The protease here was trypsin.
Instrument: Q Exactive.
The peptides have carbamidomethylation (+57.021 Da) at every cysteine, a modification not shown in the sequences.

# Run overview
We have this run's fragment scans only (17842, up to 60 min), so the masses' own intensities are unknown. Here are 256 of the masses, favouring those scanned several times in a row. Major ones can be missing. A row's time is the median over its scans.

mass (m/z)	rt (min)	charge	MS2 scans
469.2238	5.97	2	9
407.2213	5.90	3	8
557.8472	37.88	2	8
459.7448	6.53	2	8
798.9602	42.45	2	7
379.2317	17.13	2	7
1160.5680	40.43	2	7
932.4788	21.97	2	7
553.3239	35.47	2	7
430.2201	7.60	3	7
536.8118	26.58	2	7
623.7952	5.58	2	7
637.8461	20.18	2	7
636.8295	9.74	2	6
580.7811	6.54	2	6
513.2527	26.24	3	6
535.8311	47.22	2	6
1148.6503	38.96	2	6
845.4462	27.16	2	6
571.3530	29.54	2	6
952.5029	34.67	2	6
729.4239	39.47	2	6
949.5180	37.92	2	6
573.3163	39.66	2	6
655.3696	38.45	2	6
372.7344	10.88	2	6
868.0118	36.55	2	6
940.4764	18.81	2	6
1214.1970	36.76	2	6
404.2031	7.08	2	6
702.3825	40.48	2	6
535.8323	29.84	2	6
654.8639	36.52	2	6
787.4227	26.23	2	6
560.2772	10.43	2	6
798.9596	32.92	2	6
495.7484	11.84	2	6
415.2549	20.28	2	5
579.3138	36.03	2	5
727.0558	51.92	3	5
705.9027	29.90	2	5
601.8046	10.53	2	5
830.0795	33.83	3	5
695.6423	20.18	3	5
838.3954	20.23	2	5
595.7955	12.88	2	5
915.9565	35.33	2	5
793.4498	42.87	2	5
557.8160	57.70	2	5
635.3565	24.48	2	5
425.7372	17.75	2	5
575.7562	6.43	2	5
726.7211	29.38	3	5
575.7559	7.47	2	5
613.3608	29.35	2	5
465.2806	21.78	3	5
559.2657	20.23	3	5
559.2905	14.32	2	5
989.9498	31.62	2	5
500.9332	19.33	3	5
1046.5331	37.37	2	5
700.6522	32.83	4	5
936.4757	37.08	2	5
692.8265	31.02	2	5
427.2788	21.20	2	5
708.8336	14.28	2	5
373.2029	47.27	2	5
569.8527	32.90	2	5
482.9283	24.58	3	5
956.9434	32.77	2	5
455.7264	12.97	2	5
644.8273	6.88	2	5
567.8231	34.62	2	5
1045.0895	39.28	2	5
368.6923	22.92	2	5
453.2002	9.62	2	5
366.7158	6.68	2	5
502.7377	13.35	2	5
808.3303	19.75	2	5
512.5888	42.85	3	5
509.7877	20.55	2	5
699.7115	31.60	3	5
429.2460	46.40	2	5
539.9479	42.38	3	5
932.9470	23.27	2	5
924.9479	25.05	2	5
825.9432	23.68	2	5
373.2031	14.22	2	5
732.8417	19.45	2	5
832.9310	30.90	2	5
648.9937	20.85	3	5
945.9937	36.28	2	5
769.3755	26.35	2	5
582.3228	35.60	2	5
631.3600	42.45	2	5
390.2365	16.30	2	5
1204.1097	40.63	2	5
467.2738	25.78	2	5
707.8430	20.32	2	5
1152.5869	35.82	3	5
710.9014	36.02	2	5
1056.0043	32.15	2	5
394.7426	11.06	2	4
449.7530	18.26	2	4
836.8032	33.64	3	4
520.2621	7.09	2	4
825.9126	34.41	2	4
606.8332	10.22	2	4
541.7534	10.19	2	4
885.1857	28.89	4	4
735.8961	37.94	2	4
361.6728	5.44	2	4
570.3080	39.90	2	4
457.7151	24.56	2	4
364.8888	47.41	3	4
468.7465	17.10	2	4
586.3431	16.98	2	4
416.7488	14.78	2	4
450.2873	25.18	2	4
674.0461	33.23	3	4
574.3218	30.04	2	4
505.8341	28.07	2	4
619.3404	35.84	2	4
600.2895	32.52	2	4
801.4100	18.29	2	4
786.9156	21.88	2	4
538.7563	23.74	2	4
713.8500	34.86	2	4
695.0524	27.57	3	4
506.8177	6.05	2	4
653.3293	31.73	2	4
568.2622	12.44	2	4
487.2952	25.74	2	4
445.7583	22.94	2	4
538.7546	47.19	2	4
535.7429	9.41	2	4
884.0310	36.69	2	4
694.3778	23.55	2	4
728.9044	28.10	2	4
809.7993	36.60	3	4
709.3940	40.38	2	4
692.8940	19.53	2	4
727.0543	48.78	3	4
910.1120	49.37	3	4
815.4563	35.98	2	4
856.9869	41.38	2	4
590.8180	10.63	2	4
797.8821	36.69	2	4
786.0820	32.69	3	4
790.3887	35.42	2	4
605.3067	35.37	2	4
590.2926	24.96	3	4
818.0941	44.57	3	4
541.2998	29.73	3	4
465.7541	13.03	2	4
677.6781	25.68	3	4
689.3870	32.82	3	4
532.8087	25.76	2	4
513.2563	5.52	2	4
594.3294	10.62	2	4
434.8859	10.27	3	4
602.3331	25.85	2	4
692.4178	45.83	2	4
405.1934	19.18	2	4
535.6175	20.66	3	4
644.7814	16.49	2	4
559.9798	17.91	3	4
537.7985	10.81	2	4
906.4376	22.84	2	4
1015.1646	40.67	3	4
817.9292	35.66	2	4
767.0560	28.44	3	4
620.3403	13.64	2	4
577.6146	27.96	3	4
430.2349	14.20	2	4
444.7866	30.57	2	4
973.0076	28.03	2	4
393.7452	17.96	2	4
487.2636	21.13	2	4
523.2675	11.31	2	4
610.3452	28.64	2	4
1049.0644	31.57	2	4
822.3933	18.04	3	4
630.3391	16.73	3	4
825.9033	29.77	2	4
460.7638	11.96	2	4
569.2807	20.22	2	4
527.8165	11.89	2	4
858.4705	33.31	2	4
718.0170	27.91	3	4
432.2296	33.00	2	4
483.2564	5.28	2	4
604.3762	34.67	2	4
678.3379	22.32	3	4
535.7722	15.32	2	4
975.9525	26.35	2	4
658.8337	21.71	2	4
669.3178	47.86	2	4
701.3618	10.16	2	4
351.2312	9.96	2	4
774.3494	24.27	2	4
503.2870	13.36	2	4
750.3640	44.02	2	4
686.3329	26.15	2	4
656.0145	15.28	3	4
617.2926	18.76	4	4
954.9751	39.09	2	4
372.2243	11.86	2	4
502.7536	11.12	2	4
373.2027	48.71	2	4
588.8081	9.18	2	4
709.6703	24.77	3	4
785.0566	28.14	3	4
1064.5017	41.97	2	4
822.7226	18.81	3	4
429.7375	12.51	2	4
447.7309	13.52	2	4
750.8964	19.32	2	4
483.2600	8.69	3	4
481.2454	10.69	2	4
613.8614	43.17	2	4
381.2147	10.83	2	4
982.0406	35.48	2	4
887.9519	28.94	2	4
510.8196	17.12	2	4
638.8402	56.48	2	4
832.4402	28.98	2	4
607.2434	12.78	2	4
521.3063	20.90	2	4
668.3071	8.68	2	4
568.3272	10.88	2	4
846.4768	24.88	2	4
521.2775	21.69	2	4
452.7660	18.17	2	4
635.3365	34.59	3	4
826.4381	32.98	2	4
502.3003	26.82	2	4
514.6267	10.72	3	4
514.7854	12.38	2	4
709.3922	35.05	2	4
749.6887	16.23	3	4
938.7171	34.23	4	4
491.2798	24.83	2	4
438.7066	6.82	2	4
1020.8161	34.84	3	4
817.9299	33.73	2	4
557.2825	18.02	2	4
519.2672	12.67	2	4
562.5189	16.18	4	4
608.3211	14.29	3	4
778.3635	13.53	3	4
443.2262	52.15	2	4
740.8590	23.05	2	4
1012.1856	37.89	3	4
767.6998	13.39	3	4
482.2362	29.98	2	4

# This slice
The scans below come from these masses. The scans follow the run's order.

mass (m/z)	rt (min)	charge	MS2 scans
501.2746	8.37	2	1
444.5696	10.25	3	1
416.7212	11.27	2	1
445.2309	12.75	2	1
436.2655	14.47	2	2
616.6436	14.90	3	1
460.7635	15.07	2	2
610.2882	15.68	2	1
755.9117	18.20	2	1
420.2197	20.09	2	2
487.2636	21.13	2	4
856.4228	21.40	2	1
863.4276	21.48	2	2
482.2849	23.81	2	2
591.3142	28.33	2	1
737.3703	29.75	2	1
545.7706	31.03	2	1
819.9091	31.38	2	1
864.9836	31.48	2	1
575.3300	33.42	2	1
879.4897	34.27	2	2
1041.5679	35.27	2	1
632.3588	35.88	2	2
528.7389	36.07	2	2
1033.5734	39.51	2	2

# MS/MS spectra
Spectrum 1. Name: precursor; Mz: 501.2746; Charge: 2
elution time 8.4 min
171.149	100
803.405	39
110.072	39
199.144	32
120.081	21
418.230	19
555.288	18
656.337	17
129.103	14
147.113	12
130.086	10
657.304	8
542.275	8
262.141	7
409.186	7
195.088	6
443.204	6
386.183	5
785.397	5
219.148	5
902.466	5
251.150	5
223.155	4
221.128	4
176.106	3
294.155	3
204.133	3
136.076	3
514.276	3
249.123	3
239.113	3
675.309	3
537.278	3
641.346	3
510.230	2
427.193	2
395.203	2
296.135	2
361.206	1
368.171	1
Assigned peaks:
m/z 147.113: y1
m/z 262.141: y2
m/z 361.206: y3
m/z 418.230: y4
m/z 555.288: y5
m/z 656.337: y6
m/z 803.405: y7
m/z 902.466: y8
m/z 199.144: b2
m/z 641.346: b6
m/z 129.103: y1-H2O
m/z 130.086: y1-NH3
m/z 537.278: y5-H2O
m/z 785.397: y7-H2O
m/z 171.149: a2
m/z 195.088: internal HG
m/z 221.128: internal FT-CO
m/z 239.113: internal TH
m/z 249.123: internal FT
m/z 294.155: internal HGV
m/z 296.135: internal THG
m/z 368.171: internal FTH-H2O
m/z 386.183: internal FTH
m/z 395.203: internal THGV
m/z 409.186: internal HGVD
m/z 443.204: internal FTHG
m/z 110.072: immonium H
m/z 120.081: immonium F
First choice: VVFTHGVDK
Confidence: 99%

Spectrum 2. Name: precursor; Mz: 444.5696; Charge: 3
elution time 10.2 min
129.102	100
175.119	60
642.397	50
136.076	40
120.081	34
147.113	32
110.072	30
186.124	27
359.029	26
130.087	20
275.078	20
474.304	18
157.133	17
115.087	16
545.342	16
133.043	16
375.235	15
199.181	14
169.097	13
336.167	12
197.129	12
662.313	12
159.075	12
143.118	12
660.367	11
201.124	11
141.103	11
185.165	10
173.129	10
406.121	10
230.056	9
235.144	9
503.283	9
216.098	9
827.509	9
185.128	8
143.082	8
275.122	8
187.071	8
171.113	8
Assigned peaks:
m/z 175.119: y1
m/z 375.235: y3
m/z 474.304: y4
m/z 545.342: y5
m/z 642.397: y6
m/z 827.509: y8
m/z 275.078: b2
m/z 406.121: b3
m/z 133.043: a1
First choice: CNMVGKPAVVTR
Confidence: 99%

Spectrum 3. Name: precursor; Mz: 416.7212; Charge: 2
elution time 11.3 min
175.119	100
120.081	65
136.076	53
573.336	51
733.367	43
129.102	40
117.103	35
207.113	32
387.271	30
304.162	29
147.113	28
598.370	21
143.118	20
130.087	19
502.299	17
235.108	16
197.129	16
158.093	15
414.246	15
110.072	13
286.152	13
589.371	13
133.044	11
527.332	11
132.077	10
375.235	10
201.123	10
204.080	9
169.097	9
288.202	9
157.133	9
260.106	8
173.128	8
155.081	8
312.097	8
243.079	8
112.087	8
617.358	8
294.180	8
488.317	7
Assigned peaks:
m/z 175.119: y1
m/z 387.271: y3
m/z 502.299: y4
m/z 573.336: y5
m/z 733.367: y6
m/z 260.106: b2
m/z 158.093: y1-NH3
m/z 112.087: immonium R-NH3
m/z 133.044: immonium C(cam)
First choice: VCADLVR
Confidence: 90%

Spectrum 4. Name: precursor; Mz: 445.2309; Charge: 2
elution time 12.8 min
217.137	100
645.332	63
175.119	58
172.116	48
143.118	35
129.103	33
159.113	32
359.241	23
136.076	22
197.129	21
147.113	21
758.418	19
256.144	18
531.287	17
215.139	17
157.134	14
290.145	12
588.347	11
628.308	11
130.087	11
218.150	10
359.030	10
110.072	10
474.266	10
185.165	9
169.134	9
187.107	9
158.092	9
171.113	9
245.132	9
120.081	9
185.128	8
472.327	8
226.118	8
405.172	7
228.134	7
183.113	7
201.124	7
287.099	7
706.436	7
Assigned peaks:
m/z 175.119: y1
m/z 359.241: y3
m/z 474.266: y4
m/z 531.287: y5
m/z 645.332: y6
m/z 758.418: y7
m/z 245.132: b2
m/z 158.092: y1-NH3
m/z 628.308: y6-NH3
m/z 217.137: a2
m/z 157.134: internal LA-CO
m/z 185.128: internal LA
m/z 228.134: internal LN
m/z 287.099: internal NGD
First choice: MLNGDLAR
Confidence: 99%

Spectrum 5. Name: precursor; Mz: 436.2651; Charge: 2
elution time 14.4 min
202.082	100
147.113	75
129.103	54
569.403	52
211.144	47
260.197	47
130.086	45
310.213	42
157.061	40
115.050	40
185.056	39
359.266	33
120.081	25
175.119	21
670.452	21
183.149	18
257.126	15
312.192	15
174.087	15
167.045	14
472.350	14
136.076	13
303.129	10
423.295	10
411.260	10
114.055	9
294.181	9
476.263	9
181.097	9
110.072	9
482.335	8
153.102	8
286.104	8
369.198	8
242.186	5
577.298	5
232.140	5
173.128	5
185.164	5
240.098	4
Assigned peaks:
m/z 147.113: y1
m/z 260.197: y2
m/z 359.266: y3
m/z 472.350: y4
m/z 569.403: y5
m/z 670.452: y6
m/z 202.082: b2
m/z 303.129: b3
m/z 129.103: y1-H2O
m/z 130.086: y1-NH3
m/z 242.186: y2-H2O
m/z 185.056: b2-NH3
m/z 286.104: b3-NH3
m/z 174.087: a2
m/z 183.149: internal PL-CO
m/z 211.144: internal PL
m/z 294.181: internal TPL-H2O
m/z 310.213: internal PLV
m/z 312.192: internal TPL
m/z 411.260: internal TPLV
m/z 423.295: internal PLVL
First choice: SNTPLVLK
Confidence: 99%

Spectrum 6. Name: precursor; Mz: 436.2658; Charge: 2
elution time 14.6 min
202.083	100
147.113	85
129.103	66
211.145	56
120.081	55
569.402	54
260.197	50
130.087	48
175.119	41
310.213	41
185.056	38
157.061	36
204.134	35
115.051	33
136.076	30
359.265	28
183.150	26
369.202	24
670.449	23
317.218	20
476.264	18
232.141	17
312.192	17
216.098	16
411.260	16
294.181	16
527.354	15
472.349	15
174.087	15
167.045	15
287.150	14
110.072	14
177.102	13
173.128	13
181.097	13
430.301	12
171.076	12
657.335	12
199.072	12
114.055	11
The same precursor as scan 5 and at about the same time. The peaks in common include scan 5's b2, y1, y2, y3, y4, y5 and y6.
Assigned peaks:
m/z 147.113: y1
m/z 260.197: y2
m/z 359.265: y3
m/z 472.349: y4
m/z 569.402: y5
m/z 670.449: y6
m/z 202.083: b2
m/z 129.103: y1-H2O
m/z 130.087: y1-NH3
m/z 185.056: b2-NH3
m/z 174.087: a2
m/z 294.181: internal TPL-H2O
m/z 310.213: internal PLV
m/z 312.192: internal TPL
m/z 411.260: internal TPLV
First choice: SNTPLVLK
Confidence: 99%

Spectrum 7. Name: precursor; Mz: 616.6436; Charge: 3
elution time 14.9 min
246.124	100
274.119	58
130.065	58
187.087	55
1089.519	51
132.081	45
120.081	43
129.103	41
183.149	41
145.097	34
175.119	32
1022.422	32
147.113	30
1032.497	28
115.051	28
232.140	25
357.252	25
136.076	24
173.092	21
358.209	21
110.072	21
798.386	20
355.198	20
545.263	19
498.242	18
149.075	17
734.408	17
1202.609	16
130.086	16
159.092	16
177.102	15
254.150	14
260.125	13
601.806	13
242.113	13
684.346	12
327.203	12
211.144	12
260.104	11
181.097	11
Assigned peaks:
m/z 175.119: y1
m/z 232.140: y2
m/z 181.097: y3(2+)
m/z 498.242: y4
m/z 684.346: y6
m/z 798.386: y7
m/z 1032.497: y9
m/z 1089.519: y10
m/z 545.263: y10(2+)
m/z 1202.609: y11
m/z 601.806: y11(2+)
m/z 274.119: b2
m/z 246.124: a2
m/z 242.113: internal TGT-H2O
m/z 260.125: internal TGT
m/z 110.072: immonium H
m/z 159.092: immonium W
First choice: SWTGTIIGPHNSVHEGR
Confidence: 99%

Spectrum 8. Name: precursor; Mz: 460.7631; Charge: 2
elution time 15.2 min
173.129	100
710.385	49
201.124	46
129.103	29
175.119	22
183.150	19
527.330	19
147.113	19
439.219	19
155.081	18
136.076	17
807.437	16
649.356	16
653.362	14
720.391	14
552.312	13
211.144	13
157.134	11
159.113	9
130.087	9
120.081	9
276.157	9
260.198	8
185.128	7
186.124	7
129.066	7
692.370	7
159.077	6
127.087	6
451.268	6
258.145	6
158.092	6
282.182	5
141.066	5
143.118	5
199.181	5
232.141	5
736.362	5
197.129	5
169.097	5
Assigned peaks:
m/z 175.119: y1
m/z 451.268: y3
m/z 552.312: y4
m/z 653.362: y5
m/z 710.385: y6
m/z 807.437: y7
m/z 211.144: b2
m/z 158.092: y1-NH3
m/z 692.370: y6-H2O
m/z 183.150: a2
m/z 136.076: immonium Y
First choice: LPGTTIYR
Confidence: 95%

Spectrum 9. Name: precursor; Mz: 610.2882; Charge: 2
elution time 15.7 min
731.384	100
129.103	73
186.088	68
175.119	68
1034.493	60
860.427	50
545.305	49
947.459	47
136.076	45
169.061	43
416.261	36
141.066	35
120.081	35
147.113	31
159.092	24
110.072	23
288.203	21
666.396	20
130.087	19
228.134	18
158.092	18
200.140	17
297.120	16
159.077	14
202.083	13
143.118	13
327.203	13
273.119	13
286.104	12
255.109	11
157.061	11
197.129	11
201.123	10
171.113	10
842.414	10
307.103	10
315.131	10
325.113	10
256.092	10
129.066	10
Assigned peaks:
m/z 175.119: y1
m/z 860.427: y7
m/z 947.459: y8
m/z 1034.493: y9
m/z 186.088: b2
m/z 273.119: b3
m/z 842.414: y7-H2O
m/z 169.061: b2-NH3
m/z 255.109: b3-H2O
m/z 256.092: b3-NH3
m/z 158.092: a2
m/z 159.092: immonium W
First choice: QGSSGIVWDDR
Confidence: 35%
Other candidates: QGSSGLVWDDR (35%)

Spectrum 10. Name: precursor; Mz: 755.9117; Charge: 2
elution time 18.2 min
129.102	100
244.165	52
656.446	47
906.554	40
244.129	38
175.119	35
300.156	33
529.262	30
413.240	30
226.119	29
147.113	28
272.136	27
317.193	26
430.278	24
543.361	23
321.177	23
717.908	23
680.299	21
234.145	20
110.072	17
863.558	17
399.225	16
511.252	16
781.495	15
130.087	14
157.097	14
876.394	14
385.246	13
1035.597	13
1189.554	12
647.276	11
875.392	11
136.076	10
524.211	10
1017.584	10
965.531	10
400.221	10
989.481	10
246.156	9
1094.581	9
Assigned peaks: -
First choice: unidentified

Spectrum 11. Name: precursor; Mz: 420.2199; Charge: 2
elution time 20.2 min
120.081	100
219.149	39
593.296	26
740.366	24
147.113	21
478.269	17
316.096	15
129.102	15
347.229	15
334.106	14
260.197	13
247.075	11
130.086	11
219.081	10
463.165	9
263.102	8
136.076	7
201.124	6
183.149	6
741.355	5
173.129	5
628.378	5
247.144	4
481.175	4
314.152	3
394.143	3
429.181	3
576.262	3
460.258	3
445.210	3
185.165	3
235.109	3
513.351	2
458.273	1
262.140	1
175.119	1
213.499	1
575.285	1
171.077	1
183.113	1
Assigned peaks:
m/z 147.113: y1
m/z 260.197: y2
m/z 347.229: y3
m/z 478.269: y4
m/z 593.296: y5
m/z 740.366: y6
m/z 247.144: b2
m/z 129.102: y1-H2O
m/z 130.086: y1-NH3
m/z 460.258: y4-H2O
m/z 575.285: y5-H2O
m/z 219.149: a2
m/z 173.129: internal SI-CO
m/z 183.113: internal SI-H2O
m/z 201.124: internal SI
m/z 219.081: internal MS
m/z 235.109: internal FD-CO
m/z 247.075: internal DM
m/z 263.102: internal FD
m/z 316.096: internal DMS-H2O
m/z 334.106: internal DMS
m/z 394.143: internal FDM
m/z 481.175: internal FDMS
m/z 120.081: immonium F
First choice: VFDMSIK
Confidence: 99%

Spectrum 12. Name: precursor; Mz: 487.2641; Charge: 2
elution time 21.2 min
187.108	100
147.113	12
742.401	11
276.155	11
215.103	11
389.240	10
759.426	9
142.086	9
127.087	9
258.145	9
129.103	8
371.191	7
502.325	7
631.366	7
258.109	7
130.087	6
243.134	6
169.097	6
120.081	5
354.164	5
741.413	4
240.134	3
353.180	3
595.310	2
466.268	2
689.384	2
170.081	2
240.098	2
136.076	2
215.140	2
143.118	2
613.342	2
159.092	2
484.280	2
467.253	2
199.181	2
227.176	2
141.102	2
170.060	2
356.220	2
Assigned peaks:
m/z 147.113: y1
m/z 276.155: y2
m/z 389.240: y3
m/z 502.325: y4
m/z 631.366: y5
m/z 759.426: y6
m/z 215.103: b2
m/z 129.103: y1-H2O
m/z 130.087: y1-NH3
m/z 258.145: y2-H2O
m/z 741.413: y6-H2O
m/z 742.401: y6-NH3
m/z 187.108: a2
m/z 199.181: internal LL-CO
m/z 215.140: internal EL-CO
m/z 227.176: internal LL
m/z 240.098: internal QE-H2O
m/z 243.134: internal EL
m/z 258.109: internal QE
m/z 353.180: internal QEL-H2O
m/z 356.220: internal ELL
m/z 371.191: internal QEL
m/z 484.280: internal QELL
First choice: DVQELLEK
Confidence: 65%
Other candidates: DVQELIEK (35%)

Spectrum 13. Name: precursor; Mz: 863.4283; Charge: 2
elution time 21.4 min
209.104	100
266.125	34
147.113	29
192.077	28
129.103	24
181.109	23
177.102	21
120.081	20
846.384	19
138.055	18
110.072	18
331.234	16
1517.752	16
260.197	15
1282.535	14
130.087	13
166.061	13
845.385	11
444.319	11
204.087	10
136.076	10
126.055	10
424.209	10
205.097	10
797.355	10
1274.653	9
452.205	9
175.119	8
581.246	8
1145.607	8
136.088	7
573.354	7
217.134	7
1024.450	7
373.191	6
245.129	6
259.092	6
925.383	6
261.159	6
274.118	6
Assigned peaks: -
First choice: none found

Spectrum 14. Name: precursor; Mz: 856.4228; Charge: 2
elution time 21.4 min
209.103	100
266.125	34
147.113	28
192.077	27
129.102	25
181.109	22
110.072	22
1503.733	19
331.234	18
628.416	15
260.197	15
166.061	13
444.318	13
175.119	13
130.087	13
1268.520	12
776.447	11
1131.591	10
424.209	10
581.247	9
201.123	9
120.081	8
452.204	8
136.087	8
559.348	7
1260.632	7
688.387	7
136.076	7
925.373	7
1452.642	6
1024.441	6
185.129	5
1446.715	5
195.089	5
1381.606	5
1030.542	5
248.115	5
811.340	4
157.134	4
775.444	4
Assigned peaks:
m/z 147.113: y1
m/z 260.197: y2
m/z 331.234: y3
m/z 444.318: y4
m/z 1030.542: y9
m/z 1131.591: y10
m/z 1260.632: y11
m/z 1446.715: y12
m/z 1503.733: y13
m/z 209.103: b2
m/z 266.125: b3
m/z 452.204: b4
m/z 581.247: b5
m/z 1268.520: b11
m/z 1381.606: b12
m/z 1452.642: b13
m/z 129.102: y1-H2O
m/z 130.087: y1-NH3
m/z 248.115: b3-H2O
m/z 181.109: a2
m/z 424.209: a4
m/z 157.134: internal IA-CO
m/z 185.129: internal IA
m/z 195.089: internal HG
m/z 110.072: immonium H
First choice: AHGWETDNVEEIAIK
Confidence: 90%

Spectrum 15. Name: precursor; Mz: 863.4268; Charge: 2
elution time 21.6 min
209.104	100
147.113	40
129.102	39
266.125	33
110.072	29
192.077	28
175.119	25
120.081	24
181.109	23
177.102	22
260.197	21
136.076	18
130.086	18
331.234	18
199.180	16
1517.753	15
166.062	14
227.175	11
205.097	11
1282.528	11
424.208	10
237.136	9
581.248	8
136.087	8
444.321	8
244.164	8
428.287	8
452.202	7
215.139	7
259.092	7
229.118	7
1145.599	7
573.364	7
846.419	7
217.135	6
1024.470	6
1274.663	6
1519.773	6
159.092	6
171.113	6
Assigned peaks: -
First choice: unknown

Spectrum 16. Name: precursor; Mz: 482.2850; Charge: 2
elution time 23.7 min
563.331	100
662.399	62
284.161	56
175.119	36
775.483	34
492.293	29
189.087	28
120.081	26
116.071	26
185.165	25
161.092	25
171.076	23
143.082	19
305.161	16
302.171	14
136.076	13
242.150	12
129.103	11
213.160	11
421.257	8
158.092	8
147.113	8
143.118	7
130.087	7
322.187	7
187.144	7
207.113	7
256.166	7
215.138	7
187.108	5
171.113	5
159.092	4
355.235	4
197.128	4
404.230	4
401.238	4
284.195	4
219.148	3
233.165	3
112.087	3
Assigned peaks:
m/z 175.119: y1
m/z 322.187: y2
m/z 421.257: y3
m/z 492.293: y4
m/z 563.331: y5
m/z 662.399: y6
m/z 775.483: y7
m/z 189.087: b2
m/z 302.171: b3
m/z 401.238: b4
m/z 158.092: y1-NH3
m/z 305.161: y2-NH3
m/z 404.230: y3-NH3
m/z 171.076: b2-H2O
m/z 284.161: b3-H2O
m/z 161.092: a2
m/z 143.082: internal AA
m/z 143.118: internal VA-CO
m/z 171.113: internal VA
m/z 185.165: internal LV-CO
m/z 187.144: internal TL-CO
m/z 197.128: internal TL-H2O
m/z 213.160: internal LV
m/z 215.138: internal TL
m/z 242.150: internal VAA
m/z 284.195: internal LVA
m/z 355.235: internal LVAA
m/z 112.087: immonium R-NH3
m/z 120.081: immonium F
First choice: STLVAAVFR
Confidence: 99%

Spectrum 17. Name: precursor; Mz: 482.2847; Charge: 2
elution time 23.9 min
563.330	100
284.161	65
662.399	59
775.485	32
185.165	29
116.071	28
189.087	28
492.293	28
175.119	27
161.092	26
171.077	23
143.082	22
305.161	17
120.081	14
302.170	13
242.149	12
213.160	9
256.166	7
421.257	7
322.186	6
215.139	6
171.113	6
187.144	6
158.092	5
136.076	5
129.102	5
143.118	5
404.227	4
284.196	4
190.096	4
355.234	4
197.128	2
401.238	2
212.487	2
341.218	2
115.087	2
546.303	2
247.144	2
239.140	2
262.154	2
The same precursor as scan 16 and at about the same time. Recurring here: scan 16's b4, y1, y2, y3, y4, y5, y6 and y7.
Assigned peaks:
m/z 175.119: y1
m/z 322.186: y2
m/z 421.257: y3
m/z 492.293: y4
m/z 563.330: y5
m/z 662.399: y6
m/z 775.485: y7
m/z 189.087: b2
m/z 302.170: b3
m/z 401.238: b4
m/z 158.092: y1-NH3
m/z 305.161: y2-NH3
m/z 404.227: y3-NH3
m/z 546.303: y5-NH3
m/z 171.077: b2-H2O
m/z 284.161: b3-H2O
m/z 161.092: a2
m/z 115.087: internal AA-CO
m/z 143.082: internal AA
m/z 143.118: internal VA-CO
m/z 171.113: internal VA
m/z 185.165: internal LV-CO
m/z 187.144: internal TL-CO
m/z 197.128: internal TL-H2O
m/z 213.160: internal LV
m/z 215.139: internal TL
m/z 242.149: internal VAA
m/z 247.144: internal VF
m/z 284.196: internal LVA
m/z 341.218: internal VAAV
m/z 355.234: internal LVAA
m/z 120.081: immonium F
First choice: STLVAAVFR
Confidence: 99%

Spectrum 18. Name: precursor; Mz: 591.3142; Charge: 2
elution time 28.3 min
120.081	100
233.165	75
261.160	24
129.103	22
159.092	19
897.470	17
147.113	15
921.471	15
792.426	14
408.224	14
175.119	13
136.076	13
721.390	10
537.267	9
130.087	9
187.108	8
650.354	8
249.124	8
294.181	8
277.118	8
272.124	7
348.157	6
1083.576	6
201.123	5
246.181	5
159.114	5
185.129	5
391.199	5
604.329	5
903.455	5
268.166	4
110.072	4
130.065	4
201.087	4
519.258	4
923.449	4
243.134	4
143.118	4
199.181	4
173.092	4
Assigned peaks:
m/z 175.119: y1
m/z 792.426: y6
m/z 921.471: y7
m/z 261.160: b2
m/z 537.267: b4
m/z 650.354: b5
m/z 903.455: y7-H2O
m/z 519.258: b4-H2O
m/z 233.165: a2
m/z 243.134: internal LE
m/z 249.124: internal EF-CO
m/z 277.118: internal EF
m/z 120.081: immonium F
First choice: FLEFLIDER
Confidence: 80%

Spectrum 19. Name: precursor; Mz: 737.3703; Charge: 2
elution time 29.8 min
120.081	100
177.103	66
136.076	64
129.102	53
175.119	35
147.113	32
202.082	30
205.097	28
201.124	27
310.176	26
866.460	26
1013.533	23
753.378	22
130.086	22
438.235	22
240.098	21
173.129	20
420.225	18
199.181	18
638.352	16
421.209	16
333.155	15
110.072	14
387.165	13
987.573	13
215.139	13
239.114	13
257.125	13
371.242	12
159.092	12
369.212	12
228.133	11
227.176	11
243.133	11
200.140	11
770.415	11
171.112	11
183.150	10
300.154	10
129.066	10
Assigned peaks:
m/z 147.113: y1
m/z 310.176: y2
m/z 438.235: y3
m/z 638.352: y5
m/z 753.378: y6
m/z 866.460: y7
m/z 1013.533: y8
m/z 205.097: b2
m/z 333.155: b3
m/z 129.102: y1-H2O
m/z 130.086: y1-NH3
m/z 420.225: y3-H2O
m/z 421.209: y3-NH3
m/z 177.103: a2
m/z 173.129: internal TV-CO
m/z 200.140: internal VQ-CO
m/z 201.124: internal TV
m/z 228.133: internal VQ
m/z 257.125: internal QQ
m/z 120.081: immonium F
m/z 136.076: immonium Y
First choice: GFQQFLDTVQYK
Confidence: 99%

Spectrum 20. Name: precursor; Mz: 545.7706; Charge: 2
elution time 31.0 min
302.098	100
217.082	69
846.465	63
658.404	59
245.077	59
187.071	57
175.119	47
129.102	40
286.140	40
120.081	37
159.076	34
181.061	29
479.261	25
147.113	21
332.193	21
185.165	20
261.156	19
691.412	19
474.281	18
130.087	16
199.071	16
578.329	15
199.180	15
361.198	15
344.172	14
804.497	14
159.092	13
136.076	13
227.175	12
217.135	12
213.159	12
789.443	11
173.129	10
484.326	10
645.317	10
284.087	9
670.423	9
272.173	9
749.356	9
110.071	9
Assigned peaks:
m/z 175.119: y1
m/z 361.198: y2
m/z 474.281: y3
m/z 658.404: y5
m/z 789.443: y6
m/z 846.465: y7
m/z 245.077: b2
m/z 302.098: b3
m/z 344.172: y2-NH3
m/z 284.087: b3-H2O
m/z 217.082: a2
m/z 159.092: immonium W
First choice: DEGMIALWR
Confidence: 65%
Other candidates: DEGMLALWR (35%)
Apparently also in the isolation window: DAVLLVFANK, 2+, precursor 545.32. Ions: y1 147.113, b2 187.071, y2 261.156, b3 286.140, y3 332.193, y4 479.261, y5 578.329, y6 691.412, y7 804.497

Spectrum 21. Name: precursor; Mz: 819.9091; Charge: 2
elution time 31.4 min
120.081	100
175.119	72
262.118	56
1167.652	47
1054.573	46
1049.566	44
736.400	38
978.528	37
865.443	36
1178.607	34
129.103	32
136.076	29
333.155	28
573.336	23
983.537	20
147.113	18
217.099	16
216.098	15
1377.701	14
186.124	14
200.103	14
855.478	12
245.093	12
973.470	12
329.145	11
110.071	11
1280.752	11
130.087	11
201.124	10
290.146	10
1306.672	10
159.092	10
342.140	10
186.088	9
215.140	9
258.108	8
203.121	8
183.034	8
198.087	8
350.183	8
Assigned peaks:
m/z 175.119: y1
m/z 290.146: y2
m/z 573.336: y5
m/z 736.400: y6
m/z 865.443: y7
m/z 978.528: y8
m/z 1049.566: y9
m/z 1178.607: y10
m/z 1306.672: y11
m/z 1377.701: y12
m/z 262.118: b2
m/z 333.155: b3
m/z 245.093: b2-NH3
m/z 186.088: internal NA
m/z 200.103: internal AQ
m/z 258.108: internal QE
m/z 329.145: internal AQE
m/z 120.081: immonium F
m/z 136.076: immonium Y
First choice: FNAQEALEYGLIDR
Confidence: 99%

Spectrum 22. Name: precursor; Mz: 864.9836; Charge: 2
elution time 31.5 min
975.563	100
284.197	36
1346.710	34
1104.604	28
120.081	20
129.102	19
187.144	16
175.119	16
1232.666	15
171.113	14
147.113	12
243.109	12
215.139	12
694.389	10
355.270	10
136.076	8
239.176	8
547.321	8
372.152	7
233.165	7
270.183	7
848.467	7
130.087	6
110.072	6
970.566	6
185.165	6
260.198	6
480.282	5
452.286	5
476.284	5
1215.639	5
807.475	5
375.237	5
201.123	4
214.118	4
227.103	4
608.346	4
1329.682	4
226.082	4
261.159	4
Assigned peaks:
m/z 175.119: y1
m/z 375.237: y3
m/z 476.284: y4
m/z 547.321: y5
m/z 694.389: y6
m/z 807.475: y7
m/z 975.563: y9
m/z 1104.604: y10
m/z 1232.666: y11
m/z 1346.710: y12
m/z 171.113: b2
m/z 284.197: b3
m/z 1215.639: y11-NH3
m/z 1329.682: y12-NH3
m/z 480.282: b5-NH3
m/z 608.346: b6-NH3
m/z 201.123: internal SI
m/z 214.118: internal VN
m/z 227.103: internal EP
m/z 233.165: internal LF-CO
m/z 243.109: internal NQ
m/z 261.159: internal LF
m/z 270.183: internal GLV
m/z 372.152: internal NQE
m/z 120.081: immonium F
First choice: IGLVNQEPALFATSIR
Confidence: 99%

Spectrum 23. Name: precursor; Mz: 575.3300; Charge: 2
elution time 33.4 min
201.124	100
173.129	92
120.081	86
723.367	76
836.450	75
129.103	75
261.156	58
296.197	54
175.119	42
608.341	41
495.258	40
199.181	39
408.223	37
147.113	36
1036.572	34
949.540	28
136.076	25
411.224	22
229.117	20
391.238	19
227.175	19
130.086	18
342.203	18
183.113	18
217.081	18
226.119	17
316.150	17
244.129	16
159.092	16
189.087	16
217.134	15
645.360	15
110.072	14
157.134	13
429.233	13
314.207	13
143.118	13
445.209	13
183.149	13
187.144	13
Assigned peaks:
m/z 147.113: y1
m/z 261.156: y2
m/z 408.223: y3
m/z 495.258: y4
m/z 608.341: y5
m/z 723.367: y6
m/z 836.450: y7
m/z 1036.572: y9
m/z 314.207: b3
m/z 129.103: y1-H2O
m/z 130.086: y1-NH3
m/z 244.129: y2-NH3
m/z 296.197: b3-H2O
m/z 187.144: a2
m/z 173.129: internal TV-CO
m/z 183.113: internal TV-H2O
m/z 201.124: internal TV
m/z 229.117: internal LD
m/z 316.150: internal DLS
m/z 342.203: internal LDL
m/z 429.233: internal TVLD
m/z 120.081: immonium F
First choice: LTVLDLSFNK
Confidence: 99%

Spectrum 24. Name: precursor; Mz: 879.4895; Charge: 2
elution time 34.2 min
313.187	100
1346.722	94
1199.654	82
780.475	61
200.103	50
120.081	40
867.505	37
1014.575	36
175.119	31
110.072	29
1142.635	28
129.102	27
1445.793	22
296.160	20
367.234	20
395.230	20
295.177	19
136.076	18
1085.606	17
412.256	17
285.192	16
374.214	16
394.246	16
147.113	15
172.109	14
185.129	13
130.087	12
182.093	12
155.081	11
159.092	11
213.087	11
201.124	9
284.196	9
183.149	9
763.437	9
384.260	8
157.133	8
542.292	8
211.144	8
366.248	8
Assigned peaks:
m/z 175.119: y1
m/z 374.214: y4
m/z 780.475: y8
m/z 867.505: y9
m/z 1014.575: y10
m/z 1085.606: y11
m/z 1142.635: y12
m/z 1199.654: y13
m/z 1346.722: y14
m/z 1445.793: y15
m/z 200.103: b2
m/z 313.187: b3
m/z 412.256: b4
m/z 182.093: b2-H2O
m/z 295.177: b3-H2O
m/z 296.160: b3-NH3
m/z 394.246: b4-H2O
m/z 395.230: b4-NH3
m/z 542.292: b5-NH3
m/z 172.109: a2
m/z 285.192: a3
m/z 384.260: a4
m/z 157.133: internal AL-CO
m/z 183.149: internal PL-CO
m/z 185.129: internal AL
m/z 211.144: internal PL
m/z 284.196: internal ALV
m/z 120.081: immonium F
First choice: QALVFGGAFSPPLVAAGR
Confidence: 99%

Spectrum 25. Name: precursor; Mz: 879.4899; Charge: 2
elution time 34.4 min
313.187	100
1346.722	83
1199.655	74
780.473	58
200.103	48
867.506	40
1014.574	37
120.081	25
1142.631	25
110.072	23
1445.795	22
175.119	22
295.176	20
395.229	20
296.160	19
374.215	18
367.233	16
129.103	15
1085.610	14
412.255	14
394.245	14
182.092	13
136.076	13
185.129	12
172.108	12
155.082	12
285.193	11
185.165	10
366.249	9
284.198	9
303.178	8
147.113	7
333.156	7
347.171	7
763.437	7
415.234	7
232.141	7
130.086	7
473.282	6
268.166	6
The same precursor as scan 24 and at about the same time. The peaks in common include scan 24's y8, y9, y10, y11, y12, y13, y14 and y15.
Assigned peaks:
m/z 175.119: y1
m/z 232.141: y2
m/z 303.178: y3
m/z 374.215: y4
m/z 473.282: y5
m/z 780.473: y8
m/z 867.506: y9
m/z 1014.574: y10
m/z 1085.610: y11
m/z 1142.631: y12
m/z 1199.655: y13
m/z 1346.722: y14
m/z 1445.795: y15
m/z 200.103: b2
m/z 313.187: b3
m/z 412.255: b4
m/z 182.092: b2-H2O
m/z 295.176: b3-H2O
m/z 296.160: b3-NH3
m/z 394.245: b4-H2O
m/z 395.229: b4-NH3
m/z 172.108: a2
m/z 285.193: a3
m/z 185.129: internal AL
m/z 284.198: internal ALV
m/z 333.156: internal FGGA
m/z 120.081: immonium F
First choice: QALVFGGAFSPPLVAAGR
Confidence: 99%

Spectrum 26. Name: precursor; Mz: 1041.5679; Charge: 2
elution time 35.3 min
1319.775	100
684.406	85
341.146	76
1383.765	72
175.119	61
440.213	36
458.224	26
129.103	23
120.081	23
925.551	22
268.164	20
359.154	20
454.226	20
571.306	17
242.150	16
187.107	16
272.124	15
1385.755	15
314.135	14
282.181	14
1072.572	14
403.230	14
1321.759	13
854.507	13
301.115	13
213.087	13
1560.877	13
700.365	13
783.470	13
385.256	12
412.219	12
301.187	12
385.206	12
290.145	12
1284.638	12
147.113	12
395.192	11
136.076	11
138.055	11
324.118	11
Assigned peaks:
m/z 175.119: y1
m/z 290.145: y2
m/z 403.230: y3
m/z 684.406: y6
m/z 783.470: y7
m/z 854.507: y8
m/z 925.551: y9
m/z 1072.572: y10
m/z 1383.765: y13
m/z 272.124: b3
m/z 359.154: b4
m/z 458.224: b5
m/z 571.306: b6
m/z 341.146: b4-H2O
m/z 440.213: b5-H2O
m/z 187.107: internal VS
m/z 242.150: internal LQ
m/z 268.164: internal AVP
m/z 282.181: internal PAI
First choice: GDVSVLQPTLM[+15.9949]AAVPAIIDR
Confidence: 99%

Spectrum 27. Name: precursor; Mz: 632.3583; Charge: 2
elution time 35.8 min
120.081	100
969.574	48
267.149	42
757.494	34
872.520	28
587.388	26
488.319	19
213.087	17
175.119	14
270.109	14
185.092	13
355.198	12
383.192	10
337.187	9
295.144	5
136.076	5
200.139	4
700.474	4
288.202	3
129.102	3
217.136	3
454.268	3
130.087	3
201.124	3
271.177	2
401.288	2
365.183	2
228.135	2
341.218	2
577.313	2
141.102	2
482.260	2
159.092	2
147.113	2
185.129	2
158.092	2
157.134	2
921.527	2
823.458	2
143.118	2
Assigned peaks:
m/z 175.119: y1
m/z 288.202: y2
m/z 401.288: y3
m/z 488.319: y4
m/z 587.388: y5
m/z 700.474: y6
m/z 757.494: y7
m/z 872.520: y8
m/z 969.574: y9
m/z 295.144: b2
m/z 158.092: y1-NH3
m/z 271.177: y2-NH3
m/z 267.149: a2
m/z 185.092: internal PD-CO
m/z 201.124: internal SI
m/z 213.087: internal PD
m/z 270.109: internal PDG
m/z 383.192: internal PDGL
m/z 482.260: internal PDGLV
m/z 120.081: immonium F
First choice: FFPDGLVSIIR
Confidence: 99%

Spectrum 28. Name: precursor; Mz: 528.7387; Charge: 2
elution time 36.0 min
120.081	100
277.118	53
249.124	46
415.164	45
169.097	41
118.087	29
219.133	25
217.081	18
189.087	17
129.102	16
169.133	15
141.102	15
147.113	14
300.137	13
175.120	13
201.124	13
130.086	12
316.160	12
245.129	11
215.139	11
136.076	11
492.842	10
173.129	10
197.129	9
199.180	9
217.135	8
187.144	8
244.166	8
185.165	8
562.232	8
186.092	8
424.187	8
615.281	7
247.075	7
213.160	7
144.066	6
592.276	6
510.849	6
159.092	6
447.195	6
Assigned peaks:
m/z 118.087: y1
m/z 219.133: y2
m/z 277.118: b2
m/z 424.187: b3
m/z 592.276: b5
m/z 201.124: y2-H2O
m/z 447.195: y4-H2O
m/z 615.281: y6-H2O
m/z 249.124: a2
m/z 141.102: internal PA-CO
m/z 169.097: internal PA
m/z 189.087: internal DT-CO
m/z 217.081: internal DT
m/z 217.135: internal FP-CO
m/z 245.129: internal FP
m/z 247.075: internal MD
m/z 300.137: internal PAM
m/z 415.164: internal PAMD
m/z 120.081: immonium F
First choice: FEFPAMDTV
Confidence: 98%

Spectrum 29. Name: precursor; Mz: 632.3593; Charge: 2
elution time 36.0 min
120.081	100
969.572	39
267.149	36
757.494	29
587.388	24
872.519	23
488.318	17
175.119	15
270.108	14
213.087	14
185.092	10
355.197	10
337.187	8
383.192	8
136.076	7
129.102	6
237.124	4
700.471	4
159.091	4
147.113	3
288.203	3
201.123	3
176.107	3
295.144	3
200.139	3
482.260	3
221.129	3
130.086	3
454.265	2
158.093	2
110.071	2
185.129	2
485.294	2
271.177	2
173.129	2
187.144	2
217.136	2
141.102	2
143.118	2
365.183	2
The same precursor as scan 27 and at about the same time. Shared peaks include that scan's y1, y2, y4, y5, y6, y7, y8 and y9.
Assigned peaks:
m/z 175.119: y1
m/z 288.203: y2
m/z 488.318: y4
m/z 587.388: y5
m/z 700.471: y6
m/z 757.494: y7
m/z 872.519: y8
m/z 969.572: y9
m/z 485.294: y9(2+)
m/z 295.144: b2
m/z 158.093: y1-NH3
m/z 271.177: y2-NH3
m/z 267.149: a2
m/z 173.129: internal SI-CO
m/z 185.092: internal PD-CO
m/z 201.123: internal SI
m/z 213.087: internal PD
m/z 270.108: internal PDG
m/z 383.192: internal PDGL
m/z 482.260: internal PDGLV
m/z 120.081: immonium F
First choice: FFPDGLVSIIR
Confidence: 99%

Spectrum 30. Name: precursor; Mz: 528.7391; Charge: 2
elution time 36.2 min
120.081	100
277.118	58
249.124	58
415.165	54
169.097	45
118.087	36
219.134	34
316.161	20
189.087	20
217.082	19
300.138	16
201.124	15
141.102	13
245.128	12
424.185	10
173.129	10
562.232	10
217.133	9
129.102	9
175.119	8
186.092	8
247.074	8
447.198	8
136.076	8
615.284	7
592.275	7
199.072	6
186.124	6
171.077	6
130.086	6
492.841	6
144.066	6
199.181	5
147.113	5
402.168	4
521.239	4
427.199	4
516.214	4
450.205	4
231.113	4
The same precursor as scan 28 and at about the same time. The peaks in common include that scan's b2, b3, b5, y1 and y2.
Assigned peaks:
m/z 118.087: y1
m/z 219.134: y2
m/z 277.118: b2
m/z 424.185: b3
m/z 521.239: b4
m/z 592.275: b5
m/z 201.124: y2-H2O
m/z 615.284: y6-H2O
m/z 249.124: a2
m/z 141.102: internal PA-CO
m/z 169.097: internal PA
m/z 189.087: internal DT-CO
m/z 199.072: internal DT-H2O
m/z 217.082: internal DT
m/z 217.133: internal FP-CO
m/z 245.128: internal FP
m/z 247.074: internal MD
m/z 300.138: internal PAM
m/z 415.165: internal PAMD
m/z 516.214: internal PAMDT
m/z 120.081: immonium F
First choice: FEFPAMDTV
Confidence: 99%

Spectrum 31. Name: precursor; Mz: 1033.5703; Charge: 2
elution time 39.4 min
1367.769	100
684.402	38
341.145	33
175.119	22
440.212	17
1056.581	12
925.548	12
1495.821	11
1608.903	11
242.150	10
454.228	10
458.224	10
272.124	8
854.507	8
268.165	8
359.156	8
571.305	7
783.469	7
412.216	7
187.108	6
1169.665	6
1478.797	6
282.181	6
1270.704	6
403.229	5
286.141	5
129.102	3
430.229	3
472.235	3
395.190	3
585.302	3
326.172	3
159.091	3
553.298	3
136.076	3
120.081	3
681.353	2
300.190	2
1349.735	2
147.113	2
Relative to scan 26, the neutral mass is about 16.00 Da lighter. Recurring here: that scan's b5, b6, y1, y3, y6, y7, y8 and y9. Moved by the same mass: that scan's y10 to 1056.581, y13 to 1367.769.
Assigned peaks:
m/z 175.119: y1
m/z 403.229: y3
m/z 684.402: y6
m/z 783.469: y7
m/z 854.507: y8
m/z 925.548: y9
m/z 1056.581: y10
m/z 1169.665: y11
m/z 1270.704: y12
m/z 1367.769: y13
m/z 1495.821: y14
m/z 1608.903: y15
m/z 272.124: b3
m/z 359.156: b4
m/z 458.224: b5
m/z 571.305: b6
m/z 1478.797: y14-NH3
m/z 341.145: b4-H2O
m/z 440.212: b5-H2O
m/z 553.298: b6-H2O
m/z 681.353: b7-H2O
m/z 430.229: a5
m/z 187.108: internal VS
m/z 242.150: internal LQ
m/z 268.165: internal AVP
m/z 282.181: internal PAI
m/z 300.190: internal SVL
m/z 585.302: internal PTLMAA
First choice: GDVSVLQPTLMAAVPAIIDR
Confidence: 99%

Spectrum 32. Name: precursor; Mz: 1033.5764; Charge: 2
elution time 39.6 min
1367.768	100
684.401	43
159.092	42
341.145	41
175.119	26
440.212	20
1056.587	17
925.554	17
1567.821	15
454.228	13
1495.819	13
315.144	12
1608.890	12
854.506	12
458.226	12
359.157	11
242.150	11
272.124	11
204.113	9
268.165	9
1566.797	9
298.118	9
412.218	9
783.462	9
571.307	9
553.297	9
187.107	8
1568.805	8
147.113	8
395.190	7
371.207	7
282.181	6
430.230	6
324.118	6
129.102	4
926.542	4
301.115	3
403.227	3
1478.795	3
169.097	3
Same precursor as scan 31 and at about the same time. The peaks in common include that scan's y6, y7, y8, y9, y10, y13, y14 and y15.
Assigned peaks:
m/z 175.119: y1
m/z 403.227: y3
m/z 684.401: y6
m/z 783.462: y7
m/z 854.506: y8
m/z 925.554: y9
m/z 1056.587: y10
m/z 1367.768: y13
m/z 1495.819: y14
m/z 1608.890: y15
m/z 272.124: b3
m/z 359.157: b4
m/z 458.226: b5
m/z 571.307: b6
m/z 1478.795: y14-NH3
m/z 341.145: b4-H2O
m/z 440.212: b5-H2O
m/z 553.297: b6-H2O
m/z 430.230: a5
m/z 169.097: internal PA
m/z 187.107: internal VS
m/z 242.150: internal LQ
m/z 268.165: internal AVP
m/z 282.181: internal PAI
First choice: GDVSVLQPTLMAAVPAIIDR
Confidence: 90%

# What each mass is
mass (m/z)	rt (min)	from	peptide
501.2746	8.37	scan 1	VVFTHGVDK
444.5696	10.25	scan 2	CNMVGKPAVVTR
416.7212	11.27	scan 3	VCADLVR
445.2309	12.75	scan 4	MLNGDLAR
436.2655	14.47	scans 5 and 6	SNTPLVLK
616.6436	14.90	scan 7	SWTGTIIGPHNSVHEGR
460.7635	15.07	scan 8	LPGTTIYR
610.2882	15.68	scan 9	QGSSGIVWDDR (only a guess)
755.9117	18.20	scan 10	not assigned
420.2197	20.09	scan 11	VFDMSIK
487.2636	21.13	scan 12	DVQELLEK (I or L uncertain)
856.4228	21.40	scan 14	AHGWETDNVEEIAIK
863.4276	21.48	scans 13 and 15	not assigned
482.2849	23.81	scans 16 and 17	STLVAAVFR
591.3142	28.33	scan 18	FLEFLIDER (uncertain)
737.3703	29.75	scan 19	GFQQFLDTVQYK
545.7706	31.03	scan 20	DEGMIALWR (I or L uncertain)
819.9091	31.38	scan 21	FNAQEALEYGLIDR
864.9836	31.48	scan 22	IGLVNQEPALFATSIR
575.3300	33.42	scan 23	LTVLDLSFNK
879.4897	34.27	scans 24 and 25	QALVFGGAFSPPLVAAGR
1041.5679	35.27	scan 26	GDVSVLQPTLM[+15.9949]AAVPAIIDR
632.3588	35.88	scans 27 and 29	FFPDGLVSIIR
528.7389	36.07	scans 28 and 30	FEFPAMDTV
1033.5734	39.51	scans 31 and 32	GDVSVLQPTLMAAVPAIIDR